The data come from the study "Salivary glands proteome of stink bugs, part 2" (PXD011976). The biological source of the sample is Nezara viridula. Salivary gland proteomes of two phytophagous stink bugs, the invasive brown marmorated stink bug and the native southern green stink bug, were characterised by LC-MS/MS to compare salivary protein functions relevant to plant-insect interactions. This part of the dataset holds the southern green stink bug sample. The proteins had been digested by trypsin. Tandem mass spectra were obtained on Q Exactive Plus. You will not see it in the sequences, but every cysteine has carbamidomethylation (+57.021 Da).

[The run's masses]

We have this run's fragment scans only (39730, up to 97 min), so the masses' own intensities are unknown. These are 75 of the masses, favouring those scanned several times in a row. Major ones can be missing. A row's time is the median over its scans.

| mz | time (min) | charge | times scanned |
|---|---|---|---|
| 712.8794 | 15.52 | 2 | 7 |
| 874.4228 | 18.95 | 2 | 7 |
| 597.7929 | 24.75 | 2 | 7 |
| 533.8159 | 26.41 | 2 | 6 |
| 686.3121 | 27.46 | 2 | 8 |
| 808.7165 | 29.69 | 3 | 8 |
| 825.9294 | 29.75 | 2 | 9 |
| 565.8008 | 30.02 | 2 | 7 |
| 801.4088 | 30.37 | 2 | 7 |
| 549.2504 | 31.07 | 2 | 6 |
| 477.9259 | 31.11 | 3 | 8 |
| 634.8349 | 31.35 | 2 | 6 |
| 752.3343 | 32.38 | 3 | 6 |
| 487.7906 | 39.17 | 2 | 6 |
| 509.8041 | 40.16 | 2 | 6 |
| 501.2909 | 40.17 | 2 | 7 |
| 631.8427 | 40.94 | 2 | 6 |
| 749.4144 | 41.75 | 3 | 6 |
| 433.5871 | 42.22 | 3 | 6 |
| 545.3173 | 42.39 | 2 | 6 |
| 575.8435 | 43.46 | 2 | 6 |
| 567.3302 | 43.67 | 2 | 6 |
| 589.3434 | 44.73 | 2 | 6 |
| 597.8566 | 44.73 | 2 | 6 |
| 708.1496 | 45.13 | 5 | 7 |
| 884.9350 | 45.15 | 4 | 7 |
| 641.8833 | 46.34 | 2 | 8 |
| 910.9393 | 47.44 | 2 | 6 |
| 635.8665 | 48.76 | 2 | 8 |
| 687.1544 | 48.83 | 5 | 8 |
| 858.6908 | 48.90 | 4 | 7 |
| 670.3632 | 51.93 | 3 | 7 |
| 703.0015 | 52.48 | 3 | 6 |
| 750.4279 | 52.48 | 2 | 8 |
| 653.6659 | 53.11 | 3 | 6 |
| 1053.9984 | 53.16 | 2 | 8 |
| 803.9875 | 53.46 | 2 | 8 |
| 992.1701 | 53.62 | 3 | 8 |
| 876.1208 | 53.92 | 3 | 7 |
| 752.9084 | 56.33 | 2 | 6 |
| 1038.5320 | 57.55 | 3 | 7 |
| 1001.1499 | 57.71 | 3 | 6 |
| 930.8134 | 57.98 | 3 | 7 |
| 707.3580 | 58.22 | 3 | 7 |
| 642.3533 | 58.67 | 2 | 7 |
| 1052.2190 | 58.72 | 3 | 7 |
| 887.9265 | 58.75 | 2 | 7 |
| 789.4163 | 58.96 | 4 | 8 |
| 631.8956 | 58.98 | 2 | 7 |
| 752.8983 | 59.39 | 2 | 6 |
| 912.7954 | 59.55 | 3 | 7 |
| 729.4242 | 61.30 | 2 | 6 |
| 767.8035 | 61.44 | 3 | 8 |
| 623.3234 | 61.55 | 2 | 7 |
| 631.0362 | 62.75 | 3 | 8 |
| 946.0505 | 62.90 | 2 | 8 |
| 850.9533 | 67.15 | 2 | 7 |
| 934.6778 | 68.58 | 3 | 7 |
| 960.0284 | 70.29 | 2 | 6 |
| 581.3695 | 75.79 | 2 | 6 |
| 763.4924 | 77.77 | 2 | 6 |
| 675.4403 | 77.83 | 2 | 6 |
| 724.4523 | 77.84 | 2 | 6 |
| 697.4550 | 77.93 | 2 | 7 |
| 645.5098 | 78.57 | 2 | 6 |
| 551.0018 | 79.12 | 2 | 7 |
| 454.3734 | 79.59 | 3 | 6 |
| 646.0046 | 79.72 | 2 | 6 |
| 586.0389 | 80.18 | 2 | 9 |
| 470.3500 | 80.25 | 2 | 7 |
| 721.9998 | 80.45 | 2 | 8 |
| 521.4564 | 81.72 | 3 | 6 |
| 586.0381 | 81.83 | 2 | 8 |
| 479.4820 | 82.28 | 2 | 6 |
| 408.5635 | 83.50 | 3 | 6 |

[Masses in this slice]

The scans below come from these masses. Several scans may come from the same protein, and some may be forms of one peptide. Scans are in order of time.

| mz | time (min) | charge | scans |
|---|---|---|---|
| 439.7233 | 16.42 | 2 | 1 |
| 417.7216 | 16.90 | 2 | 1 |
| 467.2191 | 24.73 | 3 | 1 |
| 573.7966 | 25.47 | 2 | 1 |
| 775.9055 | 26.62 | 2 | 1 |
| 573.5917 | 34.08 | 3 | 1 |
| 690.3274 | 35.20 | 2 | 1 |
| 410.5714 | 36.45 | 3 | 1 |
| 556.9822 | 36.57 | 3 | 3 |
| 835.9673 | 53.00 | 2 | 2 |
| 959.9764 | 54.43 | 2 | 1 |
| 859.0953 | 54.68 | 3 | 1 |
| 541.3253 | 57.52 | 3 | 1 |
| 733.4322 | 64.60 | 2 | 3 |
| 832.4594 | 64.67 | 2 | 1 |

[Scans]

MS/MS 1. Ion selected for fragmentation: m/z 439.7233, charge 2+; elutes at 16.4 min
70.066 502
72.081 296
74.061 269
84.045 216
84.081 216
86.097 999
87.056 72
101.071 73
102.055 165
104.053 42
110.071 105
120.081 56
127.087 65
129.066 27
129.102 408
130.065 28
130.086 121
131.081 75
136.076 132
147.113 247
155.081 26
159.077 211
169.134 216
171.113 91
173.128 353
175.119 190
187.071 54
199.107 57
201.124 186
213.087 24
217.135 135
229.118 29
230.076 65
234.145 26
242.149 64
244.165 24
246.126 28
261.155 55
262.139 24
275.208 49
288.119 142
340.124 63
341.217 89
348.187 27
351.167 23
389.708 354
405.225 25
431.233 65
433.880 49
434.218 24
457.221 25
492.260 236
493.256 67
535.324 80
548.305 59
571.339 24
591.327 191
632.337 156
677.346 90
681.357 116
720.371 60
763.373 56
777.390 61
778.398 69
Matched peaks:
* 72.081 = V immonium
* 74.061 = a1
* 84.045 = E-H2O immonium
* 102.055 = E immonium
* 104.053 = M immonium
* 131.081 = a2
* 159.077 = b2
* 175.119 = y1
* 288.119 = b3
* 405.225 = y3
* 492.260 = y4
* 591.327 = y5
* 720.371 = y6
* 777.390 = y7
Candidate sequences: {"TGEVSMVR": "99%"}

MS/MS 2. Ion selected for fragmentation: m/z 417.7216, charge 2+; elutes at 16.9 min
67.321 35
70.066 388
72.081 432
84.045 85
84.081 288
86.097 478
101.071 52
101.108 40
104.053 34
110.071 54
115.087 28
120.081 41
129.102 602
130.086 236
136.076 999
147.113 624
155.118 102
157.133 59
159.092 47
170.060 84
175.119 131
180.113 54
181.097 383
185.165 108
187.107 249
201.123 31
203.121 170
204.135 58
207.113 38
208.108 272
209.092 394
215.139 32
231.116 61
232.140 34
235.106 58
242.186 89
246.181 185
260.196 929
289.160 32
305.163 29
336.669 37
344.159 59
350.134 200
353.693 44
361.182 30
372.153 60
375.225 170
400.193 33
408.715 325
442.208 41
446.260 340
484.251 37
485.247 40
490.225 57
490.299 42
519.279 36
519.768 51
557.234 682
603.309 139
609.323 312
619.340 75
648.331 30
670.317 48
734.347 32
Matched peaks:
* 70.066 = P immonium
* 84.045 = Q-NH3 immonium
* 84.081 = K-NH3 immonium
* 86.097 = L/I immonium
* 101.071 = a1
* 101.108 = K immonium
* 129.102 = y1-H2O
* 130.086 = y1-NH3
* 136.076 = Y immonium
* 147.113 = y1
* 207.113 = int(YA-CO)
* 208.108 = b2-H2O
* 209.092 = b2-NH3
* 235.106 = int(YA)
* 242.186 = y2-H2O
* 260.196 = y2
* 305.163 = y5 2+
* 350.134 = int(YAD)
* 353.693 = y6 2+
* 361.182 = a3
* 372.153 = b3-NH3
* 375.225 = y3
* 408.715 = prec-H2O 2+
* 442.208 = b4-H2O
* 446.260 = y4
* 557.234 = b5-H2O
* 609.323 = y5
* 670.317 = b6-H2O
Candidate sequences: {"QPYADLK": "98%"}

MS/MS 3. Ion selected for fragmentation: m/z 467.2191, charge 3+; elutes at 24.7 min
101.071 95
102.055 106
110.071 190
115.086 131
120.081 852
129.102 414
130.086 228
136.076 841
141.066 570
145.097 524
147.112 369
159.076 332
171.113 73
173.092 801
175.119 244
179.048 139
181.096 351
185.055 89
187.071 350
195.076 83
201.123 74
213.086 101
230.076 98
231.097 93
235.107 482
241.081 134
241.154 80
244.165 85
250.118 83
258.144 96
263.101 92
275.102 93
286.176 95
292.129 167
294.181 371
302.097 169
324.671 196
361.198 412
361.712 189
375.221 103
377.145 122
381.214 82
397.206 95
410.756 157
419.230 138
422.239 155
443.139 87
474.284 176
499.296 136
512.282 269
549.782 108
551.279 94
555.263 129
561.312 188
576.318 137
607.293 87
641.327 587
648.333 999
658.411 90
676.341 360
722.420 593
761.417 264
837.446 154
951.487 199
Matched peaks:
* 102.055 = E immonium
* 110.071 = H immonium
* 120.081 = F immonium
* 129.102 = y1-H2O
* 130.086 = y1-NH3
* 147.112 = y1
* 159.076 = a2
* 187.071 = b2
* 258.144 = y2-H2O
* 302.097 = b3
* 361.712 = y6 2+
* 375.221 = y3
* 377.145 = int(DFN)
* 419.230 = y7 2+
* 512.282 = y4
* 549.782 = y9 2+
* 607.293 = y10 2+
* 722.420 = y6
* 837.446 = y7
* 951.487 = y8
Candidate sequences: {"ADDFNDPIHVEK": "99%"}

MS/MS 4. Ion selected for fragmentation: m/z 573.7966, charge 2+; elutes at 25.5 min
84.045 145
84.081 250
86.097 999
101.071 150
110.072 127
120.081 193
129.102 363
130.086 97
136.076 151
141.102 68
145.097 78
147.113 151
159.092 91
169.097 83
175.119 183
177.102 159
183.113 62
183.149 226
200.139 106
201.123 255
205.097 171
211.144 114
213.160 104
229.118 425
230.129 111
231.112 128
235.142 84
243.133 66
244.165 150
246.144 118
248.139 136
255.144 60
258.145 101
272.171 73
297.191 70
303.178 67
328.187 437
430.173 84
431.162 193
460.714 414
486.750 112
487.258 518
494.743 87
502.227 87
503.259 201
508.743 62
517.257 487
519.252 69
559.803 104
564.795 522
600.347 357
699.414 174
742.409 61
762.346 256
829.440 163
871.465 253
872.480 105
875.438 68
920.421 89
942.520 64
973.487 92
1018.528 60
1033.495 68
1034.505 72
Matched peaks:
* 84.045 = Q-NH3 immonium
* 86.097 = L/I immonium
* 101.071 = a1
* 120.081 = F immonium
* 175.119 = y1
* 248.139 = a2
* 255.144 = y2-NH3
* 272.171 = y2
* 328.187 = int(DVI)
* 430.173 = b4-H2O
* 431.162 = b4-NH3
* 487.258 = y4
* 564.795 = prec-H2O 2+
* 600.347 = y5
* 699.414 = y6
* 871.465 = y8
* 875.438 = b8
* 1018.528 = y9
Candidate sequences: {"QFGDVISQPR": "99%"}

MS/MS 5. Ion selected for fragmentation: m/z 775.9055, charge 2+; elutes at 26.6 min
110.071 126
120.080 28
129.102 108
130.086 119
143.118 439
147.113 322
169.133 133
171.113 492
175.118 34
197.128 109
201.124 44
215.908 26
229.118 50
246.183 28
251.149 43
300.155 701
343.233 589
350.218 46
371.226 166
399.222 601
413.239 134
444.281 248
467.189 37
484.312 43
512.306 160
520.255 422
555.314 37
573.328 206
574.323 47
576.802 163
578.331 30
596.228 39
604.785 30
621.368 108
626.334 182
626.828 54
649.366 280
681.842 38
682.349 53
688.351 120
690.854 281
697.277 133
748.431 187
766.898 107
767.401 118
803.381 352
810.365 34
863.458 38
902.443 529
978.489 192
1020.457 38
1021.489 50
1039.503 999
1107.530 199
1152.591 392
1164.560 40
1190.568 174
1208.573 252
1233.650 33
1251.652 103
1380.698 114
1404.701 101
Matched peaks:
* 110.071 = H immonium
* 129.102 = y1-H2O
* 130.086 = y1-NH3
* 143.118 = a2
* 147.113 = y1
* 169.133 = int(PV-CO)
* 171.113 = b2
* 197.128 = int(PV)
* 201.124 = int(VE-CO)
* 229.118 = int(VE)
* 246.183 = y2
* 251.149 = int(LH)
* 300.155 = b3
* 343.233 = y3
* 350.218 = int(VLH)
* 371.226 = a4
* 399.222 = b4
* 444.281 = y4
* 467.189 = int(HVDD)
* 484.312 = a5
* 512.306 = b5
* 520.255 = y9 2+
* 555.314 = y5-H2O
* 573.328 = y5
* 576.802 = y10 2+
* 604.785 = b11 2+
* 621.368 = a6
* 626.334 = y11 2+
* 649.366 = b6
* 681.842 = y12-H2O 2+
* 682.349 = y12-NH3 2+
* 688.351 = y6
* 690.854 = y12 2+
* 748.431 = b7
* 766.898 = prec-H2O 2+
* 767.401 = prec-NH3 2+
* 803.381 = y7
* 863.458 = b8
* 902.443 = y8
* 978.489 = b9
* 1021.489 = y9-H2O
* 1039.503 = y9
* 1107.530 = b10
* 1152.591 = y10
* 1190.568 = b11-H2O
* 1208.573 = b11
* 1233.650 = y11-H2O
* 1251.652 = y11
* 1380.698 = y12
* 1404.701 = b13
Candidate sequences: {"AVEVLHVDDETPVK": "99%"}

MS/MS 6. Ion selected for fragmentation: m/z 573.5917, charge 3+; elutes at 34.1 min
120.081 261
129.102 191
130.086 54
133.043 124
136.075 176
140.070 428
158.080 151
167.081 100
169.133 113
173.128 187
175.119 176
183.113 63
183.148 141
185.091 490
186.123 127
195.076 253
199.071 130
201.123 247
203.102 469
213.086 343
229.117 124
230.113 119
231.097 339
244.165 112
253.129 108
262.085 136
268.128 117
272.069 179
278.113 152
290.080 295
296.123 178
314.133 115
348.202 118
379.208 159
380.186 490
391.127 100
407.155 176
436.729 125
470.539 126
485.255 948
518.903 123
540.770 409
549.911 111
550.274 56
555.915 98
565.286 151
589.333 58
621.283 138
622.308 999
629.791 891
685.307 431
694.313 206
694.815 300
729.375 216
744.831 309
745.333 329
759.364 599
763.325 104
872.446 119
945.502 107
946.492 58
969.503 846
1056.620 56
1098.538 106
Matched peaks:
* 120.081 = F immonium
* 133.043 = C(cam) immonium
* 175.119 = y1
* 203.102 = a2
* 213.086 = b2-H2O
* 231.097 = b2
* 262.085 = int(EC-CO)
* 272.069 = int(EC-H2O)
* 290.080 = int(EC)
* 314.133 = b3-H2O
* 348.202 = int(PLH)
* 379.208 = y3
* 380.186 = y6 2+
* 391.127 = int(TEC)
* 436.729 = y7 2+
* 485.255 = y8 2+
* 540.770 = y9-H2O 2+
* 565.286 = y4
* 621.283 = y10-NH3 2+
* 622.308 = y5
* 629.791 = y10 2+
* 685.307 = y11-H2O 2+
* 694.313 = y11 2+
* 694.815 = y11 2+ isotope
* 744.831 = y12 2+
* 745.333 = y12 2+ isotope
* 759.364 = y6
* 872.446 = y7
* 969.503 = y8
* 1098.538 = y9
Candidate sequences: {"ETTECEPLHGWGFR": "99%"}

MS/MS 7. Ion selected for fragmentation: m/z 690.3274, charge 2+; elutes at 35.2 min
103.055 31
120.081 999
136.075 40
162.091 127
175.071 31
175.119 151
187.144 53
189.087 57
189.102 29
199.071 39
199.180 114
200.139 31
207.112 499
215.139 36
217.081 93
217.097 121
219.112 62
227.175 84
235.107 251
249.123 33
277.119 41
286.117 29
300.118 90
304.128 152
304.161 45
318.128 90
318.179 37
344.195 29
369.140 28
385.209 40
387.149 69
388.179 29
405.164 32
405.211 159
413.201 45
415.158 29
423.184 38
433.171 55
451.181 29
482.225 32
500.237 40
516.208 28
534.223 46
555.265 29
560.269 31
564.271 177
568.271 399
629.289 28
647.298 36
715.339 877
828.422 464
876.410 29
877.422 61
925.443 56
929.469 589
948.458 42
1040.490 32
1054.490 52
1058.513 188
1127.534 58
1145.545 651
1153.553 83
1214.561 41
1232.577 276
Matched peaks:
* 120.081 = F immonium
* 136.075 = Y immonium
* 175.071 = int(SS)
* 175.119 = y1
* 187.144 = int(TL-CO)
* 189.087 = int(SE-CO)
* 199.071 = int(SE-H2O)
* 207.112 = a2
* 215.139 = int(TL)
* 217.081 = int(SE)
* 217.097 = b2-H2O
* 235.107 = b2
* 300.118 = int(SET-H2O)
* 304.128 = b3-H2O
* 304.161 = y2
* 318.128 = int(SET)
* 388.179 = y3-NH3
* 405.164 = int(SSET)
* 405.211 = y3
* 423.184 = a4
* 433.171 = b4-H2O
* 451.181 = b4
* 534.223 = b5-H2O
* 564.271 = y9-H2O 2+
* 568.271 = y4
* 647.298 = b6-H2O
* 715.339 = y5
* 828.422 = y6
* 929.469 = y7
* 1058.513 = y8
* 1127.534 = y9-H2O
* 1145.545 = y9
* 1214.561 = y10-H2O
* 1232.577 = y10
Candidate sequences: {"FSSETLFYTER": "99%"}

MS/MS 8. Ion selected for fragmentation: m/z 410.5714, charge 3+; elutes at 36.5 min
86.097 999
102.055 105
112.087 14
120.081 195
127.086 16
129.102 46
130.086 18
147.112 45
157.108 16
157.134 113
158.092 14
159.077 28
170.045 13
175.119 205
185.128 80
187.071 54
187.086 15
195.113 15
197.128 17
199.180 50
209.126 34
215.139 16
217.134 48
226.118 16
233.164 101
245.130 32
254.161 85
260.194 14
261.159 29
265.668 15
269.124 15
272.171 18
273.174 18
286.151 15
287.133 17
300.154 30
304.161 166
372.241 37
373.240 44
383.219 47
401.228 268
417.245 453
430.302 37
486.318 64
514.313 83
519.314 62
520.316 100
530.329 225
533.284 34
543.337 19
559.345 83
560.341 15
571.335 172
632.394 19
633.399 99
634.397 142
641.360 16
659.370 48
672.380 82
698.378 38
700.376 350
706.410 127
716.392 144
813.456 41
Matched peaks:
* 86.097 = L/I immonium
* 102.055 = E immonium
* 112.087 = R-NH3 immonium
* 120.081 = F immonium
* 157.108 = y1-H2O
* 158.092 = y1-NH3
* 159.077 = int(GE-CO)
* 175.119 = y1
* 187.071 = int(GE)
* 209.126 = y3 2+
* 217.134 = int(PF-CO)
* 233.164 = int(FL-CO)
* 245.130 = int(PF)
* 254.161 = b2
* 261.159 = int(FL)
* 265.668 = y4 2+
* 286.151 = y2-H2O
* 287.133 = y2-NH3
* 300.154 = int(LGE)
* 304.161 = y2
* 383.219 = b3-H2O
* 401.228 = b3
* 417.245 = y3
* 486.318 = a4
* 514.313 = b4
* 530.329 = y4
* 543.337 = a5
* 571.335 = b5
* 641.360 = y5-H2O
* 659.370 = y5
* 672.380 = a6
* 698.378 = y6-H2O
* 700.376 = b6
* 716.392 = y6
* 813.456 = b7
Candidate sequences: {"RPFLGEILER": "99%"}

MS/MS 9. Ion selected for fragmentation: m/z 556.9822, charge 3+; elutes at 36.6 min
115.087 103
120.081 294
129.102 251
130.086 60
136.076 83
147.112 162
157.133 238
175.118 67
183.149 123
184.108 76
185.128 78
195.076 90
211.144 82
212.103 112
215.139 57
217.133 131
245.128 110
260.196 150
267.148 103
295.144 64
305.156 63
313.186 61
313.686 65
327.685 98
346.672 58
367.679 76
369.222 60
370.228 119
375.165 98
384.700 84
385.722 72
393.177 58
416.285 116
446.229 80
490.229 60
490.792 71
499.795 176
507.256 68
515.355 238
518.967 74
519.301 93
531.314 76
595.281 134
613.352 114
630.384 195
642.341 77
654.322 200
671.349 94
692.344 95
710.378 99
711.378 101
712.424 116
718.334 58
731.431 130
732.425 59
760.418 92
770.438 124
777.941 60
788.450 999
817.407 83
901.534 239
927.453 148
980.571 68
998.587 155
Matched peaks:
* 120.081 = F immonium
* 129.102 = y1-H2O
* 130.086 = y1-NH3
* 147.112 = y1
* 183.149 = int(PL-CO)
* 184.108 = a2
* 195.076 = b2-NH3
* 211.144 = int(PL)
* 212.103 = b2
* 217.133 = int(PF-CO)
* 245.128 = int(PF)
* 260.196 = y2
* 313.186 = int(PSK)
* 385.722 = y8-H2O 2+
* 416.285 = y4
* 490.792 = y10-H2O 2+
* 499.795 = y10 2+
* 507.256 = b5-NH3
* 515.355 = y5
* 518.967 = y15 3+
* 519.301 = y15 3+ isotope
* 613.352 = y6-NH3
* 630.384 = y6
* 654.322 = b6-NH3
* 671.349 = b6
* 731.431 = y7
* 770.438 = y8-H2O
* 777.941 = y15 2+
* 788.450 = y8
* 901.534 = y9
* 980.571 = y10-H2O
* 998.587 = y10
Candidate sequences: {"NPSKPFPLGTDVGVLK": "99%"}

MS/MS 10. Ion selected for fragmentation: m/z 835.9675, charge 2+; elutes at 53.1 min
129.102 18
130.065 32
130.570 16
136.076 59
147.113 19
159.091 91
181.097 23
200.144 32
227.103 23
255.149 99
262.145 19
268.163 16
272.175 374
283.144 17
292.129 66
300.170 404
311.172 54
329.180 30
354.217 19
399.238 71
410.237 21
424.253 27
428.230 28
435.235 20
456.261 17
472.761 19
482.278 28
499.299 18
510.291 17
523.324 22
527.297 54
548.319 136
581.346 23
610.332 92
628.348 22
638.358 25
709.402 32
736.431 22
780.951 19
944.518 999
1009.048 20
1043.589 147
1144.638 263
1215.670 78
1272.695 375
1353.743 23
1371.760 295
Matched peaks:
* 136.076 = Y immonium
* 159.091 = W immonium
* 255.149 = y2-NH3
* 272.175 = y2
* 300.170 = b2
* 329.180 = int(VGAT)
* 399.238 = b3
* 435.235 = y3
* 456.261 = b4
* 472.761 = y8 2+
* 499.299 = a5
* 510.291 = int(PIADI)
* 527.297 = b5
* 548.319 = y4
* 610.332 = b6-H2O
* 628.348 = b6
* 709.402 = b7-H2O
* 944.518 = y8
* 1043.589 = y9
* 1144.638 = y10
* 1215.670 = y11
* 1272.695 = y12
* 1353.743 = y13-H2O
* 1371.760 = y13
Candidate sequences: {"WLVGATVPIADIYPR": "99%"}

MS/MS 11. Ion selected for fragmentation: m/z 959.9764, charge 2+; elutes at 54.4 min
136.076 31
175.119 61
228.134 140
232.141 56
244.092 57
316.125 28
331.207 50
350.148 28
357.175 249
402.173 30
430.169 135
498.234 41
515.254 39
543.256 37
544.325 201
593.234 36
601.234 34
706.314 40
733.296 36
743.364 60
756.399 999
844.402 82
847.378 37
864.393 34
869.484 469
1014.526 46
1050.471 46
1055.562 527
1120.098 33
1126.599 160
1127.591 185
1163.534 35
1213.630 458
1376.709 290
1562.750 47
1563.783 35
Matched peaks:
* 136.076 = Y immonium
* 175.119 = y1
* 228.134 = b2
* 232.141 = y2
* 244.092 = int(NE)
* 331.207 = y3
* 350.148 = int(WY)
* 357.175 = b3
* 430.169 = int(NEW)
* 543.256 = b4
* 544.325 = y5
* 593.234 = int(NEWY)
* 706.314 = b5
* 756.399 = y7
* 847.378 = b7-NH3
* 864.393 = b7
* 869.484 = y8
* 1050.471 = b8
* 1055.562 = y9
* 1126.599 = y10
* 1163.534 = b9
* 1213.630 = y11
* 1376.709 = y12
* 1562.750 = y13
Candidate sequences: {"INEWYSAWLPDNVVGR": "99%"}

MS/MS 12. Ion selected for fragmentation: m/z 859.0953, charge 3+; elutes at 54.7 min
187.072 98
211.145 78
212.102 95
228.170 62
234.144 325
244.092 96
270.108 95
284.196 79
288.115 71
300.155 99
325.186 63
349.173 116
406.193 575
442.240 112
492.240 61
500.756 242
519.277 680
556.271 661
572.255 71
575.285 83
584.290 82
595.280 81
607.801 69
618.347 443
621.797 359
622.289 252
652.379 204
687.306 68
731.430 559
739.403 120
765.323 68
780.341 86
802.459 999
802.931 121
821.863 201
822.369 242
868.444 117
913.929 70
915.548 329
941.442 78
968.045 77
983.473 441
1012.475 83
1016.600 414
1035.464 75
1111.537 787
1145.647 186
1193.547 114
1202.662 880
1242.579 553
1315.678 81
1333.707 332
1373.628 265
Matched peaks:
* 187.072 = int(AD)
* 211.145 = int(PL)
* 234.144 = y2
* 244.092 = int(DQ)
* 284.196 = int(ALV)
* 349.173 = y3
* 406.193 = y4
* 442.240 = b4
* 492.240 = b9 2+
* 519.277 = y5
* 556.271 = b10 2+
* 618.347 = y6
* 621.797 = b11 2+
* 652.379 = b6
* 687.306 = b12 2+
* 731.430 = y7
* 739.403 = b7
* 780.341 = b14 2+
* 802.459 = y8
* 821.863 = b15-H2O 2+
* 822.369 = b15-NH3 2+
* 868.444 = b8
* 913.929 = b17-H2O 2+
* 915.548 = y9
* 983.473 = b9
* 1016.600 = y10
* 1111.537 = b10
* 1145.647 = y11
* 1202.662 = y12
* 1242.579 = b11
* 1315.678 = y13-H2O
* 1333.707 = y13
* 1373.628 = b12
Candidate sequences: {"VADRPLSEDQMMGETLALVIGDSK": "99%"}

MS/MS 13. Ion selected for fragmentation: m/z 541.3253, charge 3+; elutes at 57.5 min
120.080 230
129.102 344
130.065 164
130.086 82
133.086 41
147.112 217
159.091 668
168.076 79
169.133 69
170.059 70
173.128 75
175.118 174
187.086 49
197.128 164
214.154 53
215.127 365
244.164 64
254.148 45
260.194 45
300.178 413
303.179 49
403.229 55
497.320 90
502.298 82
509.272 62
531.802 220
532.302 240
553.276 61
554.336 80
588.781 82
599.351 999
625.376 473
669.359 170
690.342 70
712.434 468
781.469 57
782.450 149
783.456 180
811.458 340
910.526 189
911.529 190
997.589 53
Matched peaks:
* 159.091 = W immonium
* 169.133 = int(PV-CO)
* 175.118 = y1
* 197.128 = int(PV)
* 300.178 = y5 2+
* 403.229 = y3
* 497.320 = b4
* 502.298 = y4
* 599.351 = y5
* 625.376 = b5
* 712.434 = y6
* 811.458 = b6
* 910.526 = b7
* 911.529 = b7 isotope
* 997.589 = y8
Candidate sequences: {"RNLLQWVLPVIDR": "99%"}

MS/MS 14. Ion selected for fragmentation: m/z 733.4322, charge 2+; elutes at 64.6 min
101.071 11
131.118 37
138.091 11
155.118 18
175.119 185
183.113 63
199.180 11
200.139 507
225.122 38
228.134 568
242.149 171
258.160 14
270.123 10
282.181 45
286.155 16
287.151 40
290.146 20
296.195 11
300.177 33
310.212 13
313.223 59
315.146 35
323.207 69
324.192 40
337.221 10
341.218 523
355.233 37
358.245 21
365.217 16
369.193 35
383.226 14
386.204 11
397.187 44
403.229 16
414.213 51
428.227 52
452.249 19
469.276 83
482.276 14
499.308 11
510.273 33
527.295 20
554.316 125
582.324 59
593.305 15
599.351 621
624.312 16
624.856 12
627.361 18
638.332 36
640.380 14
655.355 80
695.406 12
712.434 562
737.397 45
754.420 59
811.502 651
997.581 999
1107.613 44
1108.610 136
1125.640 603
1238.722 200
Relative to scan 13, the neutral mass is about 156.10 Da lighter. Recurring here: scan 13's y1, y3, y5, y6 and y8. Moved by the same mass: that scan's b4 to 341.218 (b3 here), b5 to 469.276 (b4 here), b6 to 655.355 (b5 here), b7 to 754.420 (b6 here).
Matched peaks:
* 101.071 = Q immonium
* 175.119 = y1
* 200.139 = a2
* 228.134 = b2
* 242.149 = int(LQ)
* 258.160 = int(WV-CO)
* 286.155 = int(WV)
* 287.151 = int(QW-CO)
* 290.146 = y2
* 310.212 = int(VLP)
* 313.223 = a3
* 315.146 = int(QW)
* 323.207 = b3-H2O
* 324.192 = b3-NH3
* 341.218 = b3
* 355.233 = int(LLQ)
* 386.204 = y3-NH3
* 403.229 = y3
* 414.213 = int(QWV)
* 428.227 = int(LQW)
* 452.249 = b4-NH3
* 469.276 = b4
* 527.295 = int(LQWV)
* 554.316 = y9-H2O 2+
* 582.324 = y5-NH3
* 599.351 = y5
* 627.361 = a5
* 638.332 = b5-NH3
* 655.355 = b5
* 695.406 = y6-NH3
* 712.434 = y6
* 737.397 = b6-NH3
* 754.420 = b6
* 811.502 = y7
* 997.581 = y8
* 1108.610 = y9-NH3
* 1125.640 = y9
* 1238.722 = y10
Candidate sequences: {"NLLQWVLPVIDR": "99%"}

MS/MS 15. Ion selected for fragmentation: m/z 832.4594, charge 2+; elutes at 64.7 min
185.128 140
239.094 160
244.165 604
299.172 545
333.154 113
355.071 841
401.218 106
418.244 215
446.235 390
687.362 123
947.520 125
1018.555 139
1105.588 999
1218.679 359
Matched peaks:
* 185.128 = b2
* 244.165 = y2
* 299.172 = b3
* 333.154 = int(ANF)
* 418.244 = a4
* 446.235 = b4
* 687.362 = y6
* 947.520 = y8
* 1018.555 = y9
* 1105.588 = b10
* 1218.679 = b11
Candidate sequences: {"LANFLSAFLQISDPK": "99%"}

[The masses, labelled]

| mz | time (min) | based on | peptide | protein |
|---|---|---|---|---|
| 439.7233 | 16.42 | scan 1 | TGEVSMVR | Neutral ceramidase (A0A9P0HPK5) |
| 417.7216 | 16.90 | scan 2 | QPYADLK | Coatomer subunit delta (A0A9P0MI55) |
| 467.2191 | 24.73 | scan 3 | ADDFNDPIHVEK | GPR158/179 extracellular domain-containing protein (A0A9P0HE54) |
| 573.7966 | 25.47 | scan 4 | QFGDVISQPR | Neutral ceramidase (A0A9P0HPK5) |
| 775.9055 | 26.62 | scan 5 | AVEVLHVDDETPVK | Coatomer subunit delta (A0A9P0MI55) |
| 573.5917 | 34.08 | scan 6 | ETTECEPLHGWGFR | GPR158/179 extracellular domain-containing protein (A0A9P0HE54) |
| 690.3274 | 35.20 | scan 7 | FSSETLFYTER | Coatomer subunit delta (A0A9P0MI55) |
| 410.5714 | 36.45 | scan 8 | RPFLGEILER | GPR158/179 extracellular domain-containing protein (A0A9P0HE54) |
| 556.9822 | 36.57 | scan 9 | NPSKPFPLGTDVGVLK | Coatomer subunit delta (A0A9P0MI55) |
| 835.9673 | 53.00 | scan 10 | WLVGATVPIADIYPR | GPR158/179 extracellular domain-containing protein (A0A9P0HE54) |
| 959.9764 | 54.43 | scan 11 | INEWYSAWLPDNVVGR | GPR158/179 extracellular domain-containing protein (A0A9P0HE54) |
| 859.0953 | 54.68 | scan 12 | VADRPLSEDQMMGETLALVIGDSK | GPR158/179 extracellular domain-containing protein (A0A9P0HE54) |
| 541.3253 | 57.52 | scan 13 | RNLLQWVLPVIDR | Coatomer subunit delta (A0A9P0MI55) |
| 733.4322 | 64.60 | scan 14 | NLLQWVLPVIDR | Coatomer subunit delta (A0A9P0MI55) |
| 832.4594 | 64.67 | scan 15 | LANFLSAFLQISDPK | GPR158/179 extracellular domain-containing protein (A0A9P0HE54) |

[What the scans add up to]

- Scans 1 and 4: 2 peptides of Neutral ceramidase (NEZAVI_LOCUS13846, A0A9P0HPK5). These scans cover residues 365-372 and 575-584 of its 695 residues.
- Scans 2, 5, 7, 9, 13 and 14: 6 peptides of Coatomer subunit delta (NEZAVI_LOCUS6354, A0A9P0MI55). These scans cover residues 341-356, 428-440 and 470-501 of its 505 residues.
- Scans 3, 6, 8, 10, 11, 12 and 15: 7 peptides of GPR158/179 extracellular domain-containing protein (NEZAVI_LOCUS9635, A0A9P0HE54). These scans cover residues 169-180, 212-227, 278-292, 343-356, 376-385, 494-508 and 516-539 of its 803 residues.